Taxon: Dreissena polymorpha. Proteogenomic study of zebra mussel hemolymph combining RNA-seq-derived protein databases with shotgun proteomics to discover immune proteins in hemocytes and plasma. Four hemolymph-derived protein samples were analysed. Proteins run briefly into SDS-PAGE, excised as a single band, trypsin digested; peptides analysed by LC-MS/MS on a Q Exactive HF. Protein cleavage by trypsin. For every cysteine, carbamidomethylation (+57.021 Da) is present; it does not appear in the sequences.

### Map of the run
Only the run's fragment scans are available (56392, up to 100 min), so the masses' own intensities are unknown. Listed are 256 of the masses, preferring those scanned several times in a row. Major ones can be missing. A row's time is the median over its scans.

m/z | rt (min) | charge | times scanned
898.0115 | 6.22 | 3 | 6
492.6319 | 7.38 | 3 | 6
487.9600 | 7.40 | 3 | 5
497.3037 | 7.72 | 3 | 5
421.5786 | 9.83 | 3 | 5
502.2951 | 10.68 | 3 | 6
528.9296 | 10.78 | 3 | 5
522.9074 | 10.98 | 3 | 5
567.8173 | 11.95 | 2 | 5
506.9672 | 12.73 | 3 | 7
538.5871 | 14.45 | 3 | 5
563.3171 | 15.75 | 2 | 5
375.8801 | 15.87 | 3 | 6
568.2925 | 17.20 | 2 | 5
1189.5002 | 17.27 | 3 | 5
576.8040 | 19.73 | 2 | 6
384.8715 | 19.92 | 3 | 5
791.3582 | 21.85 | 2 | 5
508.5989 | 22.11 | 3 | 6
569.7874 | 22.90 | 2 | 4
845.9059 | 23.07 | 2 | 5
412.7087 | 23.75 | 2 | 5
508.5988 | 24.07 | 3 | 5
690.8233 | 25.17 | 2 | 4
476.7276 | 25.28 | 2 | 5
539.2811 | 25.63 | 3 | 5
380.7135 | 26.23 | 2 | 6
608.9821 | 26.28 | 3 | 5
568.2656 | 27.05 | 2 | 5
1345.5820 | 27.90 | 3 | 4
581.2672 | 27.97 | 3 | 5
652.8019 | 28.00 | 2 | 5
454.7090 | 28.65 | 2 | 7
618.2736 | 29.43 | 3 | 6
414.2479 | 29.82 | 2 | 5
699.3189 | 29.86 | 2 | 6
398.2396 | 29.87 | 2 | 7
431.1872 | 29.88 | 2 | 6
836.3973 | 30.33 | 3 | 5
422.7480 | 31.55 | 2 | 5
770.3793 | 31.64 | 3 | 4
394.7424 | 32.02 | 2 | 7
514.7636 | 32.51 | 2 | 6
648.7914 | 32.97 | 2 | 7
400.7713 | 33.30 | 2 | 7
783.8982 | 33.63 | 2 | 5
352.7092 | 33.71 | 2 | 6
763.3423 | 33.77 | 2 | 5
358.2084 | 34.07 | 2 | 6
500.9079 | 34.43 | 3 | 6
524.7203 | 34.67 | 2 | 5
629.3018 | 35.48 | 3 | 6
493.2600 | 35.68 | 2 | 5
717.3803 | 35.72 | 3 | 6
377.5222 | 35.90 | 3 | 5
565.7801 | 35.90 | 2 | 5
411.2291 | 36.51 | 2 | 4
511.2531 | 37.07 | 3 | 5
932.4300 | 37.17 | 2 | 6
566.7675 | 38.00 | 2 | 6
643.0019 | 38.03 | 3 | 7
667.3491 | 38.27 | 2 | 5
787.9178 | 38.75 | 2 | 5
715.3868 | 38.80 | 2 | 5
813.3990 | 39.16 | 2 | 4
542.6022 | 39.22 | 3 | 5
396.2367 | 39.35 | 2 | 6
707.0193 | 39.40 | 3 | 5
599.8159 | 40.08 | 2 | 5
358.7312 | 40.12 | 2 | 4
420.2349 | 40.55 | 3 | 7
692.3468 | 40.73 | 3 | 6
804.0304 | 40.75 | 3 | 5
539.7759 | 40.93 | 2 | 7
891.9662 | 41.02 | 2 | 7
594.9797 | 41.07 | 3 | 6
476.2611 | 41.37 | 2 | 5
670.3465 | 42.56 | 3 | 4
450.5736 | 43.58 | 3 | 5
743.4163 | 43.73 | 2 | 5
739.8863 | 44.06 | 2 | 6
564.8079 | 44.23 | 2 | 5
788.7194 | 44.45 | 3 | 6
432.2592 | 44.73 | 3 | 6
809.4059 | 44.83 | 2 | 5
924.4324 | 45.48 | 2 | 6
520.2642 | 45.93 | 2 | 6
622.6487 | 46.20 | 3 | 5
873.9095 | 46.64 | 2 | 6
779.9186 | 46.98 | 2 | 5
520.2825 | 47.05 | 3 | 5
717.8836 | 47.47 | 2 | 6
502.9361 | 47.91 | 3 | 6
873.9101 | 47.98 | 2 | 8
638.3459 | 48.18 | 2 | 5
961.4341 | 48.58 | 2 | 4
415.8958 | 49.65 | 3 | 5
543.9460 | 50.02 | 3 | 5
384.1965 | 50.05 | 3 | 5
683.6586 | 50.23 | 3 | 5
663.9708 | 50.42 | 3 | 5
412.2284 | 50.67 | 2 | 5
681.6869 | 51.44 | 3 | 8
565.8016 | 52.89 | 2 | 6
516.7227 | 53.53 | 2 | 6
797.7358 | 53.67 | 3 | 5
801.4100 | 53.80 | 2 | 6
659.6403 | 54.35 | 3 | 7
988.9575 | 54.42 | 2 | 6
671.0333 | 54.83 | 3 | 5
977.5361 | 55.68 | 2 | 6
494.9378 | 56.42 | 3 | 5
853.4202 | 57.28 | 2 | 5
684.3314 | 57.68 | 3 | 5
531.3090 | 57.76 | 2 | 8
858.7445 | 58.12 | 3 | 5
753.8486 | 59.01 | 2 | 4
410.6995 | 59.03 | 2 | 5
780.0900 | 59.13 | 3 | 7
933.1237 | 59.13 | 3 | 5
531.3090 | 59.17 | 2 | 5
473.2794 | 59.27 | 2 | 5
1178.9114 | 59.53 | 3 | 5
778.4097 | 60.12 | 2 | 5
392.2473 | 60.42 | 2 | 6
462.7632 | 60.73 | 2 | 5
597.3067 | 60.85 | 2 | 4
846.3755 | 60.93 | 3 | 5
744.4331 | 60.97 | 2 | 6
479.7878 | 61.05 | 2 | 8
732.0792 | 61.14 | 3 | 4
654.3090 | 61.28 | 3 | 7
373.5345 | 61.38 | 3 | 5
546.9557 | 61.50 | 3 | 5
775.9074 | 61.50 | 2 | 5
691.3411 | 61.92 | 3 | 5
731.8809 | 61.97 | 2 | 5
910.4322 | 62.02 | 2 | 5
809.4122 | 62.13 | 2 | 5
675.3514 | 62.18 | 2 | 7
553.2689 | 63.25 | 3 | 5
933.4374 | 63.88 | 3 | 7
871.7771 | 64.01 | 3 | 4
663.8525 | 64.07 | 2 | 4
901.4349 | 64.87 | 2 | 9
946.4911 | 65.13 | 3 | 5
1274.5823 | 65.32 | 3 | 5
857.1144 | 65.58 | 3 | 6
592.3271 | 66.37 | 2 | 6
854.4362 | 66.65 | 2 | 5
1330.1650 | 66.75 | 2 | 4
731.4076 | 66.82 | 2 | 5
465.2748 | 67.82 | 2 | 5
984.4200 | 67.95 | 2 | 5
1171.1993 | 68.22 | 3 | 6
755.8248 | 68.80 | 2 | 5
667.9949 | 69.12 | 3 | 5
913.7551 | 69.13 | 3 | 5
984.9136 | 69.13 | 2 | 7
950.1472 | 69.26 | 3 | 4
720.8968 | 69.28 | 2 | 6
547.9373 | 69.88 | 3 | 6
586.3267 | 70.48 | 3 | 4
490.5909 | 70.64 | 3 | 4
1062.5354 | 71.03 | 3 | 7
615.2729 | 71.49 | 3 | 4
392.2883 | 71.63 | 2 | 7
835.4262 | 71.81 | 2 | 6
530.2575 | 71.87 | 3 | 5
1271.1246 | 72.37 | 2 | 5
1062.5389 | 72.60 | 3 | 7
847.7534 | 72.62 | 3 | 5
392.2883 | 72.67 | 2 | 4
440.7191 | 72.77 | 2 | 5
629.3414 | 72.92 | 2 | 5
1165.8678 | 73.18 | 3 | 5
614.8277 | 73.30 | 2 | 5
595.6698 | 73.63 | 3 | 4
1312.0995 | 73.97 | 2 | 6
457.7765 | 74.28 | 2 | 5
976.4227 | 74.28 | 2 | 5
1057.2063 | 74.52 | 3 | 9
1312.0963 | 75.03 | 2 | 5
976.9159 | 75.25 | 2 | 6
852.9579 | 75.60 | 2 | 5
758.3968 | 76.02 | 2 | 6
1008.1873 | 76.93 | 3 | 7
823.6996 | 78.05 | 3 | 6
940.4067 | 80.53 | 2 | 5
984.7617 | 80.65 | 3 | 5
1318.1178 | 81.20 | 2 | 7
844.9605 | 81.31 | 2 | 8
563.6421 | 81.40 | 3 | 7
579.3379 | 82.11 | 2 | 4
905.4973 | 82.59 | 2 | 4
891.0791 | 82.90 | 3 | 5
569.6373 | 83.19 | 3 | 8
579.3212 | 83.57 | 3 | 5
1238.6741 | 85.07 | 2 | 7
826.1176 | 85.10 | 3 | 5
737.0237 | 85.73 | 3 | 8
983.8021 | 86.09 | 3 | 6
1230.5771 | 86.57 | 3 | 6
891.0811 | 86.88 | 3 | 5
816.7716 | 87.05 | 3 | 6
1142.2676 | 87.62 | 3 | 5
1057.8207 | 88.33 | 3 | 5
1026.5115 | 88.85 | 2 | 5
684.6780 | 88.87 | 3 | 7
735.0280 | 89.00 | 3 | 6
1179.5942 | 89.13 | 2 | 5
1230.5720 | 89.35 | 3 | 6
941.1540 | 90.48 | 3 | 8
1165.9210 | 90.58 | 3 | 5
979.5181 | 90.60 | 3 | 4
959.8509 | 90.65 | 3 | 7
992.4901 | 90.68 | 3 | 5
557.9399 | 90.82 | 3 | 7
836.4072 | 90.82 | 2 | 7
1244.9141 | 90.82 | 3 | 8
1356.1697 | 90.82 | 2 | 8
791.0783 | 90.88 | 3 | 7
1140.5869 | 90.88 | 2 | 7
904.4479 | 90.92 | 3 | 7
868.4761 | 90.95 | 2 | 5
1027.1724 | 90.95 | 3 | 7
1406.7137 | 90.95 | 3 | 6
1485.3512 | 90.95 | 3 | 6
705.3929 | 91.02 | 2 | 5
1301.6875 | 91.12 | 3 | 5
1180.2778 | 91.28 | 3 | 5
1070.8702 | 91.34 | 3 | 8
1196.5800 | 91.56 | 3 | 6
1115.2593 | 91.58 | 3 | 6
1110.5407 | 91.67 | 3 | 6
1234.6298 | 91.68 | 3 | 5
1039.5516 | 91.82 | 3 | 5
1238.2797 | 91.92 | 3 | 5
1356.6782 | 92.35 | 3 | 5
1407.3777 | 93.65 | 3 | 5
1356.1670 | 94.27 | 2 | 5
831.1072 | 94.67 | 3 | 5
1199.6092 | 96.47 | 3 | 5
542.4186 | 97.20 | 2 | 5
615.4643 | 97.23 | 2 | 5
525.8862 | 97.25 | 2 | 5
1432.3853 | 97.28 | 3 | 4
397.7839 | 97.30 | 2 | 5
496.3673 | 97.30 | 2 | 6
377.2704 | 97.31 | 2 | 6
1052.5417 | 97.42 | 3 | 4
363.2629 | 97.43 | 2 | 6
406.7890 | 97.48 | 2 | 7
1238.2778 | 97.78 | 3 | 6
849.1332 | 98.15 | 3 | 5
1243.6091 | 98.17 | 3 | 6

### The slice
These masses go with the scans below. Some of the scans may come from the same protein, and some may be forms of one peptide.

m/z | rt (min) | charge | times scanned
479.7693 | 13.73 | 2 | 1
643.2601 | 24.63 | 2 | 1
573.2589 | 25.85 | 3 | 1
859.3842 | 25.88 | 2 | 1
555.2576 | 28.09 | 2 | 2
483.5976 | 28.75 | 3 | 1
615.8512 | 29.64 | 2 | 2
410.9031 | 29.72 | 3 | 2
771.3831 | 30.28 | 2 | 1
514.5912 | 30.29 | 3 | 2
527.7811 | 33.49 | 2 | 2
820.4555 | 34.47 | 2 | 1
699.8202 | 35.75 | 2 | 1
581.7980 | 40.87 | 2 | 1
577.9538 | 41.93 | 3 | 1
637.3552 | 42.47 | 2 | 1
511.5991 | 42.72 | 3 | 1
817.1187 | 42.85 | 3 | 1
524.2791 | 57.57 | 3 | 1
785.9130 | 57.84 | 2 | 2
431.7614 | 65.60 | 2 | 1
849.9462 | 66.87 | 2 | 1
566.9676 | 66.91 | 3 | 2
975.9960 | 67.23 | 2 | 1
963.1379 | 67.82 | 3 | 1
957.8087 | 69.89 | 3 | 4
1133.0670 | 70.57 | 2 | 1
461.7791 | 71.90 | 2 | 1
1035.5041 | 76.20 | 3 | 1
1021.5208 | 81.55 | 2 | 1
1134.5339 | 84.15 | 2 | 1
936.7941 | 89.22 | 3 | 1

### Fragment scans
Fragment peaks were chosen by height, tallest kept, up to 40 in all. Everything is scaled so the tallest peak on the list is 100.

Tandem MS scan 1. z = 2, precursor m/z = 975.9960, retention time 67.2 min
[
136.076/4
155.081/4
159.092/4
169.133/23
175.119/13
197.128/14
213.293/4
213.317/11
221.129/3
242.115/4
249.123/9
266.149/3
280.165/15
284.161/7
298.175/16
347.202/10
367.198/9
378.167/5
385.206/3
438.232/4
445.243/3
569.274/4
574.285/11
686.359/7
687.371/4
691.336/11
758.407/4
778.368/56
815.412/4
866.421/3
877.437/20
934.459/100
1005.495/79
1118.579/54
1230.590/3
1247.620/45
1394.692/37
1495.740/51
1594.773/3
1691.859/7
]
Proposed peptide: ATSPVTFELAGVSTNEATR, 99%
Ions assigned: 155.081 b2-H2O, 169.133 internal PV-CO, 175.119 y1, 197.128 internal PV, 221.129 internal TF-CO, 242.115 b3-H2O, 249.123 internal TF, 266.149 internal SPV-H2O, 280.165 internal PVT-H2O, 284.161 internal SPV, 298.175 internal PVT, 347.202 y3, 378.167 internal TFE, 385.206 internal TSPV, 438.232 b5-H2O, 445.243 internal PVTF, 574.285 internal PVTFE, 687.371 internal PVTFEL, 691.336 y6, 778.368 y7, 877.437 y8, 934.459 y9, 1005.495 y10, 1118.579 y11, 1230.590 y12-NH3, 1247.620 y12, 1394.692 y13, 1495.740 y14, 1691.859 y16

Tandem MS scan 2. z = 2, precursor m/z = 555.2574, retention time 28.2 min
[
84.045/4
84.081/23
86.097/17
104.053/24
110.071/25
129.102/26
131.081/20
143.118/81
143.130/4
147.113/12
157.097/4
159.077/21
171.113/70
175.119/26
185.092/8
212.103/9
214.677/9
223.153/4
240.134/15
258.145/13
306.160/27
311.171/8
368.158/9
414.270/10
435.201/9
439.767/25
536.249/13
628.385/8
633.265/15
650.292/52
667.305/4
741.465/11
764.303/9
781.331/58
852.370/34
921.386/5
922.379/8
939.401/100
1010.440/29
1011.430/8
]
Proposed peptide: VASAMNTEMR, 99%
Ions assigned: 84.045 immonium E-H2O, 104.053 immonium M, 131.081 internal AS-CO, 143.118 a2, 159.077 internal AS, 171.113 b2, 175.119 y1, 240.134 b3-H2O, 258.145 b3, 306.160 y2, 311.171 b4-H2O, 435.201 y3, 536.249 y4, 633.265 y5-NH3, 650.292 y5, 764.303 y6-NH3, 781.331 y6, 852.370 y7, 921.386 y8-H2O, 922.379 y8-NH3, 939.401 y8, 1010.440 y9

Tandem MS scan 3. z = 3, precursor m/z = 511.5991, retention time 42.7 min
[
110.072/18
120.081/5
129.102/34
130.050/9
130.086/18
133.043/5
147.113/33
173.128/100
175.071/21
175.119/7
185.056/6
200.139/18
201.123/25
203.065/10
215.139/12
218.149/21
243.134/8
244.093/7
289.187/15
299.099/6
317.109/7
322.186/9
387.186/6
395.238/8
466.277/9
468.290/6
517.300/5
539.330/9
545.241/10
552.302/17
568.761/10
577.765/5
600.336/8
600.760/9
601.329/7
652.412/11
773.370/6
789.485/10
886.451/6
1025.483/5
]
Proposed peptide: DSNIGDAAHLAHLAK, 99%
Ions assigned: 110.072 immonium H, 129.102 y1-H2O, 130.086 y1-NH3, 147.113 y1, 175.071 a2, 185.056 b2-H2O, 200.139 y2-H2O, 201.123 y2-NH3, 203.065 b2, 218.149 y2, 244.093 internal GDA, 299.099 b3-H2O, 317.109 b3, 322.186 internal AHL, 395.238 y7 2+, 466.277 y9 2+, 468.290 y4, 539.330 y5, 552.302 y11 2+, 600.336 y12-NH3 2+, 652.412 y6

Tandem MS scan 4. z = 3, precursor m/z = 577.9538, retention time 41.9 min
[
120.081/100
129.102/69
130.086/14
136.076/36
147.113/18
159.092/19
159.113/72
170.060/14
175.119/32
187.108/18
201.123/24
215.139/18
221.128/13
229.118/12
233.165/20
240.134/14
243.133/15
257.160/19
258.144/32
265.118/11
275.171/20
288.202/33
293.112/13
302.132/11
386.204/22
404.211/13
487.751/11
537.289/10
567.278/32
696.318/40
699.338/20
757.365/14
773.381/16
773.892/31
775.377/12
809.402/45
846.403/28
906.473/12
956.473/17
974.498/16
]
Proposed peptide: SVDLEDVKFHQCVR, 98%
Ions assigned: 120.081 immonium F, 159.113 a2, 175.119 y1, 187.108 b2, 257.160 y2-NH3, 302.132 b3, 487.751 y7 2+, 537.289 y8 2+, 699.338 y5, 773.381 y12 2+, 846.403 y6, 974.498 y7
Likely interfering peptide: M[Oxidation]KVNGQTFLEYEQK, charge 3, m/z 577.62; its peaks: 147.113 y1, 275.171 y2, 404.211 y3, 567.278 y4, 696.318 y5, 775.377 b7, 809.402 y6, 956.473 y7

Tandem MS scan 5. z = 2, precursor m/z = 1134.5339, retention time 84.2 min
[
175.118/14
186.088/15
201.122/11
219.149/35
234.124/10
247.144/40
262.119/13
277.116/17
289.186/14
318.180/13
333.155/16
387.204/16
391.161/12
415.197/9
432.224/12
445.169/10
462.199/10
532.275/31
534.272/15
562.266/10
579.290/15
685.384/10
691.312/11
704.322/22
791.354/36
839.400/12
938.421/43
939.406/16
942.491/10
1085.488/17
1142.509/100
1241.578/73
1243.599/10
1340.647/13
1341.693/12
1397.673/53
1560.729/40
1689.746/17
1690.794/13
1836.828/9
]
Proposed peptide: FVANFEYGVVGFFSGDNEAAK, 99%
Ions assigned: 186.088 internal AN, 201.122 y2-NH3, 219.149 a2, 234.124 internal NF-CO, 247.144 b2, 262.119 internal NF, 277.116 internal FE, 289.186 y3, 318.180 b3, 333.155 internal ANF, 391.161 internal NFE, 415.197 b4-NH3, 432.224 b4, 462.199 internal ANFE, 532.275 y5, 562.266 b5-NH3, 579.290 b5, 691.312 b6-NH3, 704.322 y7, 791.354 y8, 938.421 y9, 1085.488 y10, 1142.509 y11, 1241.578 y12, 1340.647 y13, 1397.673 y14, 1560.729 y15, 1836.828 y17

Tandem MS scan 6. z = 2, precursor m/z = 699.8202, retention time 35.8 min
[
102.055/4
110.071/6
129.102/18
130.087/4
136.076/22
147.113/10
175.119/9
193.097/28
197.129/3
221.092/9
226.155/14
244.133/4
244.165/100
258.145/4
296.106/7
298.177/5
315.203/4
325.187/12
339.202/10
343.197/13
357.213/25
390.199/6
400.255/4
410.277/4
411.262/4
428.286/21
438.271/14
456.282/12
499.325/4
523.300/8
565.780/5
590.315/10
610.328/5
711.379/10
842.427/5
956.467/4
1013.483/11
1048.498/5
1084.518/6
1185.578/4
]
Proposed peptide: GYEEDNVSLNEK selected as M+2, 80%
Ions assigned: 102.055 immonium E, 129.102 y1-H2O, 130.087 y1-NH3, 136.076 immonium Y, 147.113 y1, 193.097 a2, 221.092 b2, 258.145 y2-H2O, 390.199 y3, 590.315 y5

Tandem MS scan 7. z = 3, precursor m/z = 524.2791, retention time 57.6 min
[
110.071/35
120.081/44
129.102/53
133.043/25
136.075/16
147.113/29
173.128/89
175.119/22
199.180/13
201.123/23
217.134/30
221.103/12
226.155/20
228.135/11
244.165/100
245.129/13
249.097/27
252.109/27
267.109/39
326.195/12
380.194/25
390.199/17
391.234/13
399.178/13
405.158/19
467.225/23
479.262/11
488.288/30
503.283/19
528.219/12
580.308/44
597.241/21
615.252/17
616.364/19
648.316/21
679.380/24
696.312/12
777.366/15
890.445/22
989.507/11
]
Proposed peptide: NHFESVQILLNEK, 99%
Ions assigned: 110.071 immonium H, 120.081 immonium F, 129.102 y1-H2O, 147.113 y1, 252.109 b2, 390.199 y3, 399.178 b3, 503.283 y4, 528.219 b4, 597.241 b5-H2O, 615.252 b5, 616.364 y5, 696.312 b6-H2O

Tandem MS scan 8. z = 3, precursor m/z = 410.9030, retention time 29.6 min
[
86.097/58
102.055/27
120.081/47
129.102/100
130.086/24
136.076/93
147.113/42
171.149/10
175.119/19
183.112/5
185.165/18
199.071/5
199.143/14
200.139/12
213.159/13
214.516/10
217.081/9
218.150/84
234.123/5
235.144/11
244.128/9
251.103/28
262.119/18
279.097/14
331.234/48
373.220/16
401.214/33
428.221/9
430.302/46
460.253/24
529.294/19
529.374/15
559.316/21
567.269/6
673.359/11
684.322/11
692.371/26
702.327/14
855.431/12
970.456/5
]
Proposed peptide: LKDESEVVIAK, 99%
Ions assigned: 86.097 immonium L/I, 102.055 immonium E, 129.102 y1-H2O, 130.086 y1-NH3, 147.113 y1, 200.139 y2-H2O, 218.150 y2, 331.234 y3, 373.220 y7 2+, 430.302 y4, 529.374 y5, 559.316 y10 2+, 684.322 b6-H2O, 702.327 b6

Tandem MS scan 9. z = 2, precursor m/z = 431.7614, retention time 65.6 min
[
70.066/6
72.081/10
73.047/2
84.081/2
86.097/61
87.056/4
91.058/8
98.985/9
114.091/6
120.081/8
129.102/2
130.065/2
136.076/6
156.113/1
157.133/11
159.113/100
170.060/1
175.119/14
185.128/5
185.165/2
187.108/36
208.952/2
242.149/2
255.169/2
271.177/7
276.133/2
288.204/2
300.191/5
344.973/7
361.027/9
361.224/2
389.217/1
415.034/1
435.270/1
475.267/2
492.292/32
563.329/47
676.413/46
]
Proposed peptide: SVLAGFLR, 99%
Ions assigned: 72.081 immonium V, 86.097 immonium L/I, 120.081 immonium F, 157.133 internal LA-CO, 159.113 a2, 175.119 y1, 185.128 internal LA, 187.108 b2, 242.149 internal LAG, 271.177 y2-NH3, 276.133 internal AGF, 288.204 y2, 300.191 b3, 389.217 internal LAGF, 435.270 y3, 475.267 y4-NH3, 492.292 y4, 563.329 y5, 676.413 y6

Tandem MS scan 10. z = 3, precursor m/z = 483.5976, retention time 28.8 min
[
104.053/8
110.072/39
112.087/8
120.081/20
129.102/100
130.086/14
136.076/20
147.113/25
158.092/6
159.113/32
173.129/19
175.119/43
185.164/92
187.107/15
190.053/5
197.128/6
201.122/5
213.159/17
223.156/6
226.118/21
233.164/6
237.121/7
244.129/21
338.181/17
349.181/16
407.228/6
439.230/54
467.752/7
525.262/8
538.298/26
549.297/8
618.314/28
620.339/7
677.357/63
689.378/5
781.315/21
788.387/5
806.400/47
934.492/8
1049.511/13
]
Proposed peptide: VISVDKEGATVSSR selected as M+1, 99%
Ions assigned: 112.087 immonium R-NH3, 158.092 y1-NH3, 159.113 internal SV-CO, 173.129 internal IS-CO, 175.119 y1, 185.164 a2, 187.107 internal SV, 201.122 internal IS, 213.159 b2, 244.129 internal DK, 349.181 y3, 467.752 y9 2+, 525.262 y10 2+, 549.297 y5, 618.314 y12 2+, 620.339 y6, 677.357 y7, 788.387 y8-H2O, 806.400 y8, 934.492 y9, 1049.511 y10

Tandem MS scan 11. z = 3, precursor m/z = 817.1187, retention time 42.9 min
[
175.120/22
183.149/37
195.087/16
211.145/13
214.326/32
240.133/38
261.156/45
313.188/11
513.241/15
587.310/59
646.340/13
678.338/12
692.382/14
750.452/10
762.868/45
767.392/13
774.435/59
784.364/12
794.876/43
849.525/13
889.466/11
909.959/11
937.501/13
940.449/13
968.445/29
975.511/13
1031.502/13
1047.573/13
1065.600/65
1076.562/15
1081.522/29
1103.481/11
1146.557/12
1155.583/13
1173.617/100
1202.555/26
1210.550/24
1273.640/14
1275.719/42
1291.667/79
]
Proposed peptide: KPPVVQTVSEPLPTSNPSKDLSK selected as M+1, 90%
Ions assigned: 313.188 internal PSK, 587.310 y11 2+, 692.382 y13 2+, 750.452 b7, 774.435 y7, 849.525 b8, 975.511 y9, 1047.573 b10-H2O, 1065.600 b10, 1076.562 y10, 1173.617 y11, 1275.719 b12

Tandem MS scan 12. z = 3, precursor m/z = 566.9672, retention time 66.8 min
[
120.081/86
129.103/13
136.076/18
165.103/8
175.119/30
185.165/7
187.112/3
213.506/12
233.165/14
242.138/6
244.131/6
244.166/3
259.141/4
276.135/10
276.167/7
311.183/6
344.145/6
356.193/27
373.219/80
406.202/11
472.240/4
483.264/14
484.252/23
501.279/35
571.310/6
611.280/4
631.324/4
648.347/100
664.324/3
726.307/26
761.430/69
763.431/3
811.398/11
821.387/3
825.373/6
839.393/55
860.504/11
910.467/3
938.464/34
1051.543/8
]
Proposed peptide: FGYKDDIVLFQPTR, 99%
Ions assigned: 120.081 immonium F, 136.076 immonium Y, 175.119 y1, 187.112 y3 2+, 242.138 y4-H2O 2+, 244.131 internal KD, 259.141 y2-NH3, 276.135 internal FQ, 276.167 y2, 344.145 internal DDI, 356.193 y3-NH3, 373.219 y3, 472.240 internal KDDI, 483.264 y4-H2O, 484.252 y4-NH3, 501.279 y4, 611.280 b5, 631.324 y5-NH3, 648.347 y5, 726.307 b6, 761.430 y6, 811.398 a7, 821.387 b7-H2O, 839.393 b7, 860.504 y7, 910.467 a8, 938.464 b8, 1051.543 b9

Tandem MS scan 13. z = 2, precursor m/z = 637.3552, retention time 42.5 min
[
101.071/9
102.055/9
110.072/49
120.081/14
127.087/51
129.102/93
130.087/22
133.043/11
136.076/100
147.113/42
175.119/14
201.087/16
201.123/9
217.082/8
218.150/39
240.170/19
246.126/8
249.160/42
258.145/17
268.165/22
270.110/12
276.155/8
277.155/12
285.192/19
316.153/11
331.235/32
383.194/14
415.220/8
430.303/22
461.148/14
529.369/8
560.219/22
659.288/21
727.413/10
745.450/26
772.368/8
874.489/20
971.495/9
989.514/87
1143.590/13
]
Compared with scan 8, this peptide measures about 43.01 Da heavier. Shared peaks include that scan's y1, y2, y3, y4 and y5.
Proposed peptide: LK[Carbamyl]DESEVVIAK, 90%
Ions assigned: 102.055 immonium E, 129.102 y1-H2O, 130.087 y1-NH3, 147.113 y1, 201.123 y2-NH3, 218.150 y2, 268.165 b2-NH3, 285.192 b2, 316.153 internal SEV, 331.235 y3, 383.194 b3-NH3, 415.220 internal SEVV, 430.303 y4, 461.148 internal DESE, 529.369 y5, 745.450 y7, 874.489 y8, 989.514 y9, 1143.590 y10-NH3

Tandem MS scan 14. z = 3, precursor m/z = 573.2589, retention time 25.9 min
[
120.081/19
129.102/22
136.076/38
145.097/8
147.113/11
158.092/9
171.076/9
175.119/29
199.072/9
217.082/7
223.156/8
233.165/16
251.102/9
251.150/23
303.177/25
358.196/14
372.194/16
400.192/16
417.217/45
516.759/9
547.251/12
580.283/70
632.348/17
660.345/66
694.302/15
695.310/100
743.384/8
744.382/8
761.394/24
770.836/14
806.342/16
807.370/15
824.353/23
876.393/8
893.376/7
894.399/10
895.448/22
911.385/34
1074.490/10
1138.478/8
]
Proposed peptide: IFRGGEM[Oxidation]SEDYNGAR, 99%
Ions assigned: 120.081 immonium F, 136.076 immonium Y, 158.092 y1-NH3, 175.119 y1, 199.072 internal SE-H2O, 217.082 internal SE, 233.165 a2, 303.177 y3, 400.192 y4-NH3, 417.217 y4, 580.283 y5, 632.348 a6, 660.345 b6, 695.310 y6, 743.384 b7-CH4SO, 806.342 y7-H2O, 824.353 y7, 876.393 b8-H2O, 893.376 y8-H2O, 911.385 y8, 1074.490 b10-CH4SO, 1138.478 b10

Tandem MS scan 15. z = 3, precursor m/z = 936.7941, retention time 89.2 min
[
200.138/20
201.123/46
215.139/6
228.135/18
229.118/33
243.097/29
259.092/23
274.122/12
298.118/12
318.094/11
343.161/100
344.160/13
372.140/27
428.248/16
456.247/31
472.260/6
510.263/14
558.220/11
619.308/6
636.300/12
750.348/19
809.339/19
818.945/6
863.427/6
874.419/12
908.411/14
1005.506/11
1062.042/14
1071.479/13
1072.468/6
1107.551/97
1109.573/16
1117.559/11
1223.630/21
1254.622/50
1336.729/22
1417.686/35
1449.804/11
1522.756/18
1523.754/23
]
Proposed peptide: [Acetyl]-AEEWQLCVDWLLNCGILRPEHK, 90%
Ions assigned: 243.097 b2, 372.140 b3, 510.263 y4, 558.220 b4, 1005.506 y16 2+, 1062.042 y17 2+, 1109.573 y9, 1117.559 y18-NH3 2+, 1223.630 y10, 1336.729 y11, 1449.804 y12

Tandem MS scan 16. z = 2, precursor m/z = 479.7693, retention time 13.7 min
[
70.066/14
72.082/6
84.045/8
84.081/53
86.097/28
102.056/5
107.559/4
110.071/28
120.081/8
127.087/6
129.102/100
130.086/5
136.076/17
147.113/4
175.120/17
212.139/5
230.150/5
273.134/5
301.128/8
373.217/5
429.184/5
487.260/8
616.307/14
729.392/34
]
Proposed peptide: TKLENPTR, 99%
Ions assigned: 70.066 immonium P, 84.045 immonium E-H2O, 84.081 immonium K-NH3, 86.097 immonium L/I, 102.056 immonium E, 175.120 y1, 212.139 b2-H2O, 230.150 b2, 373.217 y3, 487.260 y4, 616.307 y5, 729.392 y6

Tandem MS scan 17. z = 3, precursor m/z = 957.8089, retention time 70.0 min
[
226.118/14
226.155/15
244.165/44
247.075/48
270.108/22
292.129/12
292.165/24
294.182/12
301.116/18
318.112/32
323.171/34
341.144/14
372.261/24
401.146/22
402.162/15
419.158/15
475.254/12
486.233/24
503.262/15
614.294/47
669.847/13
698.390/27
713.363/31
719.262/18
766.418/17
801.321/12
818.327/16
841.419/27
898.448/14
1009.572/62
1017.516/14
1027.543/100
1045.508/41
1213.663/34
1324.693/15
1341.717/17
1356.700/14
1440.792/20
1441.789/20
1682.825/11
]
Proposed peptide: MDATANDVPPQYQVQGFPTIYYKPK, 99%
Ions assigned: 226.118 internal PQ, 226.155 y2-H2O, 244.165 y2, 247.075 b2, 292.129 internal QY, 292.165 internal YK, 294.182 internal VPP, 301.116 internal AND, 318.112 b3, 323.171 internal PPQ, 372.261 y3, 401.146 b4-H2O, 402.162 internal TAND, 419.158 b4, 475.254 internal PTIY, 486.233 internal PPQY, 614.294 internal PPQYQ, 698.390 y5, 713.363 internal PPQYQV, 719.262 b7, 766.418 internal PTIYYK, 818.327 b8, 1009.572 y8, 1027.543 y17 2+, 1213.663 y10, 1324.693 y11-NH3, 1341.717 y11, 1440.792 y12, 1441.789 y12 iso1

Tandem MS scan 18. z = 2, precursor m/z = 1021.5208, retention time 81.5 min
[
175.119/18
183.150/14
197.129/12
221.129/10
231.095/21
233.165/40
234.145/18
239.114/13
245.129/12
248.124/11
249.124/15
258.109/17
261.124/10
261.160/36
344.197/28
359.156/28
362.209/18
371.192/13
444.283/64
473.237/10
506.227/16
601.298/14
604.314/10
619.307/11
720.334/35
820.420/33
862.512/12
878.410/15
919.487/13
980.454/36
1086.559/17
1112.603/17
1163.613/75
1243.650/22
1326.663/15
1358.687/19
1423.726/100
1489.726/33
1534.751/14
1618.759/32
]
Proposed peptide: IFTEQPYPFVNFDPISK, 99%
Ions assigned: 221.129 internal FT-CO, 233.165 a2, 234.145 y2, 245.129 internal PF, 249.124 internal FT, 258.109 internal EQ, 261.124 internal PY, 261.160 b2, 344.197 b3-H2O, 359.156 internal TEQ, 362.209 b3, 444.283 y4, 473.237 b4-H2O, 506.227 internal FTEQ, 601.298 b5-H2O, 604.314 internal PYPFV, 619.307 b5, 720.334 internal PFVNFD, 820.420 y7, 919.487 y8, 1163.613 y10, 1326.663 y11, 1423.726 y12, 1534.751 y13-NH3

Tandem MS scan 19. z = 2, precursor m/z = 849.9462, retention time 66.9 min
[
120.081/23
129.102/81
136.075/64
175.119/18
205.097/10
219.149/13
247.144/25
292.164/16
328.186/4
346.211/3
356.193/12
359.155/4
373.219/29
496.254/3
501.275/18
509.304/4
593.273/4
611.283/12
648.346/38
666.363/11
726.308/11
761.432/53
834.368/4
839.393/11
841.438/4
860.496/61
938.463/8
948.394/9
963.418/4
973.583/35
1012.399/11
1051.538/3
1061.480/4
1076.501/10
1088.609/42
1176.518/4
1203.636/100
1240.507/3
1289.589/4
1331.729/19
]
Same neutral mass as scan 12, at another charge and at about the same time. The peaks in common include scan 12's b8, b9, y1, y3, y4, y5, y6 and y7.
Proposed peptide: FGYKDDIVLFQPTR, 99%
Ions assigned: 120.081 immonium F, 136.075 immonium Y, 175.119 y1, 205.097 b2, 292.164 internal YK, 328.186 internal DIV, 356.193 y3-NH3, 359.155 internal KDD, 373.219 y3, 496.254 b4, 501.275 y4, 593.273 b5-H2O, 611.283 b5, 648.346 y5, 666.363 y11 2+, 726.308 b6, 761.432 y6, 839.393 b7, 841.438 p-NH3 2+, 860.496 y7, 938.463 b8, 973.583 y8, 1051.538 b9, 1088.609 y9, 1203.636 y10, 1331.729 y11

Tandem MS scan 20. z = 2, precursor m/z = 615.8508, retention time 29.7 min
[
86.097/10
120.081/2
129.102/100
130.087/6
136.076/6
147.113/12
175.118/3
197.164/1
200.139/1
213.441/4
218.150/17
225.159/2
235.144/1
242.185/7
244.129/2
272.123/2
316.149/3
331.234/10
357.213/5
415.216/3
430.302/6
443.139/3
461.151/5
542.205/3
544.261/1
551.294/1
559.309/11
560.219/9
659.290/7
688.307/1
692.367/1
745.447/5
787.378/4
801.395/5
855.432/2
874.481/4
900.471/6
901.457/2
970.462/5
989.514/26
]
Same neutral mass as scan 8, at another charge and at about the same time. Recurring here: scan 8's y1, y2, y3, y4 and y10 2+.
Proposed peptide: LKDESEVVIAK, 99%
Ions assigned: 86.097 immonium L/I, 129.102 y1-H2O, 130.087 y1-NH3, 147.113 y1, 200.139 y2-H2O, 218.150 y2, 225.159 b2-NH3, 242.185 b2, 244.129 internal KD, 316.149 internal SEV, 331.234 y3, 357.213 b3, 415.216 internal SEVV, 430.302 y4, 461.151 internal DESE, 559.309 y10 2+, 745.447 y7, 801.395 b7, 874.481 y8, 900.471 b8, 989.514 y9

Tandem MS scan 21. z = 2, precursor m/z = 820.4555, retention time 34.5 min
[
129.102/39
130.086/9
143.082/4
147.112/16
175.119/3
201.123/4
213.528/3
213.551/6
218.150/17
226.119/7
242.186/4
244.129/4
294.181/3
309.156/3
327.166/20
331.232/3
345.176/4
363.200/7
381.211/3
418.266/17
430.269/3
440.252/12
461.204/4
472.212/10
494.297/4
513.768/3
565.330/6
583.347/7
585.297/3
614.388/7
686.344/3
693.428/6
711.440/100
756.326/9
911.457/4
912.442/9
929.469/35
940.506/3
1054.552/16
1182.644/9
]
Proposed peptide: AATTLKNNDPPVSLAK, 99%
Ions assigned: 129.102 y1-H2O, 130.086 y1-NH3, 143.082 b2, 147.112 y1, 201.123 y2-NH3, 218.150 y2, 226.119 b3-H2O, 242.186 internal LK, 244.129 b3, 294.181 internal PPV, 327.166 b4-H2O, 331.232 y3, 345.176 b4, 381.211 internal PPVS, 418.266 y4, 440.252 b5-H2O, 472.212 internal KNND, 494.297 internal PPVSL, 513.768 b10 2+, 565.330 internal PPVSLA, 614.388 y6, 693.428 y7-H2O, 711.440 y7, 911.457 b9-H2O, 912.442 b9-NH3, 929.469 b9, 940.506 y9, 1054.552 y10, 1182.644 y11

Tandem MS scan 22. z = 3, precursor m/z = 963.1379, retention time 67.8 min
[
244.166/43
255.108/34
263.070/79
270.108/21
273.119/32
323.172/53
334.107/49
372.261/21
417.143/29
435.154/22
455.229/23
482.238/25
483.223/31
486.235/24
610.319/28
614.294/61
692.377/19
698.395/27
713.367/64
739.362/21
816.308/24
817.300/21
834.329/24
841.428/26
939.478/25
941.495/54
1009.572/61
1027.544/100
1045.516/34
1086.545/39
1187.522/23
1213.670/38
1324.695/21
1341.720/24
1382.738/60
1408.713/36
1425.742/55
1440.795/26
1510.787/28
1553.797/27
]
Relative to scan 17, this peptide measures about 15.99 Da heavier. Shared peaks include scan 17's y2, y3, y5, y8, y10, y11, y12 and y17 2+. Shifted by that mass: scan 17's b2 to 263.070, b3 to 334.107, b4 to 435.154, b8 to 834.329.
Proposed peptide: M[Oxidation]DATANDVPPQYQVQGFPTIYYKPK, 90%
Ions assigned: 244.166 y2, 263.070 b2, 270.108 b3-CH4SO, 323.172 internal PPQ, 334.107 b3, 372.261 y3, 417.143 b4-H2O, 435.154 b4, 455.229 internal YYK, 486.235 internal PPQY, 614.294 internal PPQYQ, 698.395 y5, 713.367 internal PPQYQV, 817.300 b8-NH3, 834.329 b8, 1009.572 y8, 1027.544 y17 2+, 1213.670 y10, 1324.695 y11-NH3, 1341.720 y11, 1440.795 y12

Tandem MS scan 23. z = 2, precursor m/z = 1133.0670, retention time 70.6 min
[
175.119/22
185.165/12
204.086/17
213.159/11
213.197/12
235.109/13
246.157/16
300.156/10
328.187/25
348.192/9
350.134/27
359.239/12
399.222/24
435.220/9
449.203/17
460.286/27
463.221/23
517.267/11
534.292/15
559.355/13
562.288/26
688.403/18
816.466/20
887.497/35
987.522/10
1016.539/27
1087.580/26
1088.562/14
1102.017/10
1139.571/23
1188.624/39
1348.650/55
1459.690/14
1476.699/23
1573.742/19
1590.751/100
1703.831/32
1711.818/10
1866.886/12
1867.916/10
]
Proposed peptide: VLDAYINQCTAEAQEVTLAR, 99%
Ions assigned: 175.119 y1, 185.165 a2, 213.159 b2, 235.109 internal AY, 246.157 y2, 300.156 internal LDA, 328.187 b3, 348.192 internal AYI, 350.134 internal DAY, 359.239 y3, 399.222 b4, 460.286 y4, 463.221 internal LDAY, 534.292 a5, 559.355 y5, 562.288 b5, 688.403 y6, 816.466 y7, 887.497 y8, 1016.539 y9, 1087.580 y10, 1188.624 y11, 1348.650 y12, 1459.690 y13-NH3, 1476.699 y13, 1573.742 y14-NH3, 1590.751 y14, 1703.831 y15, 1866.886 y16

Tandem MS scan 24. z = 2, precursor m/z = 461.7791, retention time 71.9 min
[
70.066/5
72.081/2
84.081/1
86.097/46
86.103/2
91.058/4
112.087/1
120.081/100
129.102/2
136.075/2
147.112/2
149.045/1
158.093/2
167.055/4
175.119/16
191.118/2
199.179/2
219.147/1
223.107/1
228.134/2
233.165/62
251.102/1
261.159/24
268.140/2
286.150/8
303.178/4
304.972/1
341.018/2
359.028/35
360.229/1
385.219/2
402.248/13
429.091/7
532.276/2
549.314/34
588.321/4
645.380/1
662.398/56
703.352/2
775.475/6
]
Proposed peptide: FLLFVQR, 99%
Ions assigned: 72.081 immonium V, 86.097 immonium L/I, 112.087 immonium R-NH3, 120.081 immonium F, 158.093 y1-NH3, 175.119 y1, 228.134 internal VQ, 233.165 a2, 261.159 b2, 286.150 y2-NH3, 303.178 y2, 360.229 internal LFV, 385.219 y3-NH3, 402.248 y3, 549.314 y4, 662.398 y5, 775.475 y6

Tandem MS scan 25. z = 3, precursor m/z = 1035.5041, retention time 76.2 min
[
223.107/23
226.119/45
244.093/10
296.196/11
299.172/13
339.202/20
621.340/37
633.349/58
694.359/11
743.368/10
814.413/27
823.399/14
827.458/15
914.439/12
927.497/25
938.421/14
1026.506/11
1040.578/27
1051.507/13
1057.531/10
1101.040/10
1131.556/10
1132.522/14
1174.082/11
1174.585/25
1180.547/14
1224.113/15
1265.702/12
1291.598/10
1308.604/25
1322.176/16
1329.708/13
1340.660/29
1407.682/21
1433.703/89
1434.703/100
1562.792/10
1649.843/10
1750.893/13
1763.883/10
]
Proposed peptide: GQLFAFNPITGEPVSGM[Oxidation]PGEGEHLPYSVR selected as M+2, 45%; else GQLFAFN[Deamidated]PITGEPVSGM[Oxidation]PGEGEHLPYSVR selected as M+1, 15%
A deamidated peptide is hard to tell from a heavier isotope of the unmodified one.
Ions assigned, assuming the first: 299.172 b3, 621.340 y5, 914.439 y17 2+, 1340.660 y12, 1763.883 y17-CH4SO

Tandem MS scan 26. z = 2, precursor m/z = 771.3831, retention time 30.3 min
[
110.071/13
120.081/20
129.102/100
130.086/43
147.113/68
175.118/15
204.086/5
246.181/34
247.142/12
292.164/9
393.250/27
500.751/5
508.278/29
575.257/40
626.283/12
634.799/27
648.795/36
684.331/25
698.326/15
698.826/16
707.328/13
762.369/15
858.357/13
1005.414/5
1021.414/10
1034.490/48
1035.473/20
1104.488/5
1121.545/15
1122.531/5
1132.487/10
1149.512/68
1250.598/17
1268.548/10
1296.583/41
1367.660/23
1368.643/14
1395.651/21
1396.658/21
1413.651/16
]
Proposed peptide: KYEGGREVDDFVK, 99%
Ions assigned: 120.081 immonium F, 129.102 y1-H2O, 130.086 y1-NH3, 147.113 y1, 246.181 y2, 247.142 internal FV, 292.164 b2, 393.250 y3, 508.278 y4, 575.257 b10 2+, 648.795 b11 2+, 698.326 b12 2+, 698.826 y12-NH3 2+, 707.328 y12 2+, 762.369 p-H2O 2+, 1034.490 b9, 1121.545 y10, 1132.487 b10-NH3, 1149.512 b10, 1250.598 y11, 1296.583 b11, 1367.660 a12, 1395.651 b12, 1396.658 y12-NH3, 1413.651 y12

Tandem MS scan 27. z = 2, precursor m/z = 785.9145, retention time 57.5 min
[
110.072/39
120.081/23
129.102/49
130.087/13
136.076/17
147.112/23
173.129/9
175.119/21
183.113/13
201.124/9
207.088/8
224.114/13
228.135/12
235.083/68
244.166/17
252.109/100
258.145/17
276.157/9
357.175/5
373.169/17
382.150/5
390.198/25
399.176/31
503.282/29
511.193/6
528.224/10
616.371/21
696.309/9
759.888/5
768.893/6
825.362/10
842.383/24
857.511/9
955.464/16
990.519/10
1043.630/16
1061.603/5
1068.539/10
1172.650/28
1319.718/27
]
The same neutral mass as scan 7, in a different charge state and at about the same time. The peaks in common include that scan's b2, b3, b4, y1, y3, y4 and y5.
Proposed peptide: NHFESVQILLNEK, 99%
Ions assigned: 110.072 immonium H, 120.081 immonium F, 129.102 y1-H2O, 130.087 y1-NH3, 147.112 y1, 224.114 a2, 228.135 internal VQ, 235.083 b2-NH3, 252.109 b2, 258.145 y2-H2O, 276.157 y2, 357.175 internal LNE, 373.169 y3-NH3, 382.150 b3-NH3, 390.198 y3, 399.176 b3, 503.282 y4, 511.193 b4-NH3, 528.224 b4, 616.371 y5, 696.309 b6-H2O, 825.362 b7-NH3, 842.383 b7, 857.511 y7, 955.464 b8, 1068.539 b9, 1172.650 y10, 1319.718 y11

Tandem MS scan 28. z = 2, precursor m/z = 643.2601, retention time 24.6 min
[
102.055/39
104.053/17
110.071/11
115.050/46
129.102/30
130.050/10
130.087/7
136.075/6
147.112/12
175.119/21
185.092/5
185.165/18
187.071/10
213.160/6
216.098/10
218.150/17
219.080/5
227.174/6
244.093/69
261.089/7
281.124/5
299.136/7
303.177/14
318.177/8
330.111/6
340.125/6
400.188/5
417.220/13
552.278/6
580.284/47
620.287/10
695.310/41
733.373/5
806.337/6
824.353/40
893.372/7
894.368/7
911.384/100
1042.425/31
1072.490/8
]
Compared with scan 14, this peptide measures about 432.25 Da lighter. The peaks in common include that scan's y1, y3, y4, y5, y6, y7 and y8.
Proposed peptide: GGEMSEDYNGAR, 99%
Ions assigned: 102.055 immonium E, 104.053 immonium M, 115.050 b2, 136.075 immonium Y, 175.119 y1, 187.071 internal GE, 216.098 a3, 219.080 internal MS, 244.093 b3, 261.089 internal EM, 303.177 y3, 417.220 y4, 580.284 y5, 695.310 y6, 806.337 y7-H2O, 824.353 y7, 893.372 y8-H2O, 894.368 y8-H2O iso1, 911.384 y8, 1042.425 y9

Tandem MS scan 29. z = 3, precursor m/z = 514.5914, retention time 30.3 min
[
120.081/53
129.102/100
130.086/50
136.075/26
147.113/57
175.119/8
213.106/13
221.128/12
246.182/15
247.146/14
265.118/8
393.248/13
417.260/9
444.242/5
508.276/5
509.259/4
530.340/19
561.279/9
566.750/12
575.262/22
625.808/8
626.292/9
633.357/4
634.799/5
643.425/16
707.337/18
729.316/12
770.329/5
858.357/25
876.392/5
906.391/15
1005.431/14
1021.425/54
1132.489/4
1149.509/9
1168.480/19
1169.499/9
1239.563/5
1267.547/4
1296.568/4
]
Same neutral mass as scan 26, at another charge and at about the same time. Recurring here: that scan's b10, b10 2+, b11, y1, y2, y3, y4 and y12 2+.
Proposed peptide: KYEGGREVDDFVK, 99%
Ions assigned: 120.081 immonium F, 129.102 y1-H2O, 130.086 y1-NH3, 136.075 immonium Y, 147.113 y1, 246.182 y2, 247.146 internal FV, 393.248 y3, 508.276 y4, 561.279 y10 2+, 566.750 b10-NH3 2+, 575.262 b10 2+, 625.808 y11 2+, 707.337 y12 2+, 1132.489 b10-NH3, 1149.509 b10, 1296.568 b11

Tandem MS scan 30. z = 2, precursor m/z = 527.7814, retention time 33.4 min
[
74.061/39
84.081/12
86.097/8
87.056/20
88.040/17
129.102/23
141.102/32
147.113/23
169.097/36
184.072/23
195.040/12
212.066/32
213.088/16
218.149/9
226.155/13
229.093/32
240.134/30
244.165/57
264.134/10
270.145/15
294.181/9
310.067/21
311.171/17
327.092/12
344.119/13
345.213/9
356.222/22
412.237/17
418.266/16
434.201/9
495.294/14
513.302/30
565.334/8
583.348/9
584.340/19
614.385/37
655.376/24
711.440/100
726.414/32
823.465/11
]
Compared with scan 21, the neutral mass is about 585.35 Da lighter. The peaks in common include that scan's y1, y2, y4, y6 and y7. Moved by the same mass: that scan's b9 to 344.119 (b3 here).
Proposed peptide: NNDPPVSLAK, 99%
Ions assigned: 84.081 immonium K-NH3, 86.097 immonium L/I, 87.056 a1, 88.040 immonium D, 129.102 y1-H2O, 147.113 y1, 212.066 b2-NH3, 218.149 y2, 229.093 b2, 294.181 internal PPV, 327.092 b3-NH3, 344.119 b3, 356.222 y7 2+, 418.266 y4, 565.334 internal PPVSLA, 614.385 y6, 711.440 y7

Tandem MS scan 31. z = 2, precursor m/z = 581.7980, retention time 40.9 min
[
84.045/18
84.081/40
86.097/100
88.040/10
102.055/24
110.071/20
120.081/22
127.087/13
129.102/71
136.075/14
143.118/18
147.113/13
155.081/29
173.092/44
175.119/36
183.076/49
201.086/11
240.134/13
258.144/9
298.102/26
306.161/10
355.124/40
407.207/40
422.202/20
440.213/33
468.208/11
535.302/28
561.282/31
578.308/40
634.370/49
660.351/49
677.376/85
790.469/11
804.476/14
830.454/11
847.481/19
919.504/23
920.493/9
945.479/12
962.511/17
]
Proposed peptide: EADGIVK[Carbamyl]TMR, 90%
Ions assigned: 84.045 immonium E-H2O, 86.097 immonium L/I, 88.040 immonium D, 102.055 a1, 173.092 a2, 175.119 y1, 183.076 b2-H2O, 201.086 b2, 298.102 b3-H2O, 306.161 y2, 355.124 b4-H2O, 407.207 y3, 468.208 b5-H2O, 561.282 y4-NH3, 578.308 y4, 660.351 y5-NH3, 677.376 y5, 830.454 y7-NH3, 847.481 y7, 945.479 y8-NH3, 962.511 y8

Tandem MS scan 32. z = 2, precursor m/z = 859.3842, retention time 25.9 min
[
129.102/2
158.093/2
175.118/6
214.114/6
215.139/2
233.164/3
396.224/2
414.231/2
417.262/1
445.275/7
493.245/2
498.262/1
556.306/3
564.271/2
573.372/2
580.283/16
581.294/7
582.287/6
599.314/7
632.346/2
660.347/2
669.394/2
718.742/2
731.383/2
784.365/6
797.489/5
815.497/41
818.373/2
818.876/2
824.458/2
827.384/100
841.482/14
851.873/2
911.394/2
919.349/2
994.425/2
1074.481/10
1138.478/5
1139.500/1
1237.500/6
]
Same neutral mass as scan 14, in a different charge state and at about the same time. Shared peaks include scan 14's b6, b10, y1, y5 and y8.
Proposed peptide: IFRGGEM[Oxidation]SEDYNGAR, 90%
Ions assigned: 158.093 y1-NH3, 175.118 y1, 233.164 a2, 417.262 b3, 580.283 y5, 632.346 a6, 660.347 b6, 827.384 p-CH4SO 2+, 911.394 y8, 994.425 y9-CH4SO, 1074.481 b10-CH4SO, 1138.478 b10, 1237.500 y12-CH4SO

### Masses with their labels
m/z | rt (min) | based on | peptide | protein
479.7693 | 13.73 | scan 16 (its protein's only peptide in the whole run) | TKLENPTR | BHLH domain-containing protein (A0A9D4MQZ1) (rests on one peptide)
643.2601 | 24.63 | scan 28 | GGEMSEDYNGAR | Protein disulfide-isomerase (A0A9D4QRL5)
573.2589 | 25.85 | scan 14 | IFRGGEM[Oxidation]SEDYNGAR | Protein disulfide-isomerase (A0A9D4QRL5)
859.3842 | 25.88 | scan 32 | IFRGGEM[Oxidation]SEDYNGAR | Protein disulfide-isomerase (A0A9D4QRL5)
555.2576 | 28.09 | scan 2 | VASAMNTEMR | Protein disulfide-isomerase (A0A9D4QRL5)
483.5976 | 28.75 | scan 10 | VISVDKEGATVSSR selected as M+1 | EMC1 first beta-propeller domain-containing protein (A0A9D4JXJ8)
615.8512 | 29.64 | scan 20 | LKDESEVVIAK | Protein disulfide-isomerase (A0A9D4QRL5)
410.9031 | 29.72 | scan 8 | LKDESEVVIAK | Protein disulfide-isomerase (A0A9D4QRL5)
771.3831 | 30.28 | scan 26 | KYEGGREVDDFVK | Protein disulfide-isomerase (A0A9D4QRL5)
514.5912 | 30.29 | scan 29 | KYEGGREVDDFVK | Protein disulfide-isomerase (A0A9D4QRL5)
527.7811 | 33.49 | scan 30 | NNDPPVSLAK | Protein disulfide-isomerase (A0A9D4QRL5)
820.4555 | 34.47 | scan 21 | AATTLKNNDPPVSLAK | Protein disulfide-isomerase (A0A9D4QRL5)
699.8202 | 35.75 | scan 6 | GYEEDNVSLNEK selected as M+2 (uncertain) | protein-tyrosine-phosphatase (A0A9D4JXX9), if the peptide is right
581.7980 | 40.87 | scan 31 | EADGIVK[Carbamyl]TMR | Protein disulfide-isomerase (A0A9D4QRL5)
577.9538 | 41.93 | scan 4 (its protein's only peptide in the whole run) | SVDLEDVKFHQCVR | MHD domain-containing protein (A0A9D4K228) (rests on one peptide)
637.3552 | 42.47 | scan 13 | LK[Carbamyl]DESEVVIAK | Protein disulfide-isomerase (A0A9D4QRL5)
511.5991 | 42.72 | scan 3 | DSNIGDAAHLAHLAK | Uncharacterized protein (A0A9D4EDT3)
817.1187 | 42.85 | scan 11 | KPPVVQTVSEPLPTSNPSKDLSK selected as M+1 | protein-tyrosine-phosphatase (A0A9D4JXX9)
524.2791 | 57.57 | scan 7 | NHFESVQILLNEK | Uncharacterized protein (A0A9D4EDT3)
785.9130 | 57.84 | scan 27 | NHFESVQILLNEK | Uncharacterized protein (A0A9D4EDT3)
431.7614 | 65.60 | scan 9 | SVLAGFLR | EMC1 first beta-propeller domain-containing protein (A0A9D4JXJ8)
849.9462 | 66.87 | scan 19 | FGYKDDIVLFQPTR | Protein disulfide-isomerase (A0A9D4QRL5)
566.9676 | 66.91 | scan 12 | FGYKDDIVLFQPTR | Protein disulfide-isomerase (A0A9D4QRL5)
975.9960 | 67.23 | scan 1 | ATSPVTFELAGVSTNEATR | BRO1 domain-containing protein (A0A9D4R2R7)
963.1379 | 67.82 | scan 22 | M[Oxidation]DATANDVPPQYQVQGFPTIYYKPK | Protein disulfide-isomerase (A0A9D4QRL5)
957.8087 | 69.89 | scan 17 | MDATANDVPPQYQVQGFPTIYYKPK | Protein disulfide-isomerase (A0A9D4QRL5)
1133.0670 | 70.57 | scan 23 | VLDAYINQCTAEAQEVTLAR | BRO1 domain-containing protein (A0A9D4R2R7)
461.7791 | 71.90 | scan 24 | FLLFVQR | EMC1 first beta-propeller domain-containing protein (A0A9D4JXJ8)
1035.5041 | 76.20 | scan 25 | GQLFAFNPITGEPVSGM[Oxidation]PGEGEHLPYSVR selected as M+2 (only a guess) | EMC1 first beta-propeller domain-containing protein (A0A9D4JXJ8), if the peptide is right
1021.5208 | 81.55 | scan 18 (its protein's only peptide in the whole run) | IFTEQPYPFVNFDPISK | Inositol polyphosphate-related phosphatase domain-containing protein (A0A9D4N6F7) (rests on one peptide)
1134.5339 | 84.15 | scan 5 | FVANFEYGVVGFFSGDNEAAK | Protein disulfide-isomerase (A0A9D4QRL5)
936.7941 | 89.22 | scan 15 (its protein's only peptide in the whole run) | [Acetyl]-AEEWQLCVDWLLNCGILRPEHK | Calponin-homology (CH) domain-containing protein (A0A9D4J2P1) (rests on one peptide)

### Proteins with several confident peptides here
- Scans 1 and 23: 2 peptides of BRO1 domain-containing protein (DPMN_094536, A0A9D4R2R7). These scans cover residues 12-30 and 176-195 of its 417 residues.
- Scans 2, 5, 8, 12, 13, 14, 17, 19, 20, 21, 22, 26, 28, 29, 30, 31 and 32: 11 peptides of Protein disulfide-isomerase (DPMN_114495, A0A9D4QRL5). These scans cover residues 59-74, 97-121, 140-160, 165-174, 187-200, 408-443 and 449-461 of its 488 residues.
- Scans 3, 7 and 27: 2 peptides of Uncharacterized protein (DPMN_177718, A0A9D4EDT3). These scans cover residues 458-470 and 595-609 of its 724 residues.
- Scans 9, 10 and 24: 3 peptides of EMC1 first beta-propeller domain-containing protein (DPMN_125826, A0A9D4JXJ8). These scans cover residues 183-204 and 880-886 of its 1142 residues. Scan 25 may belong here too.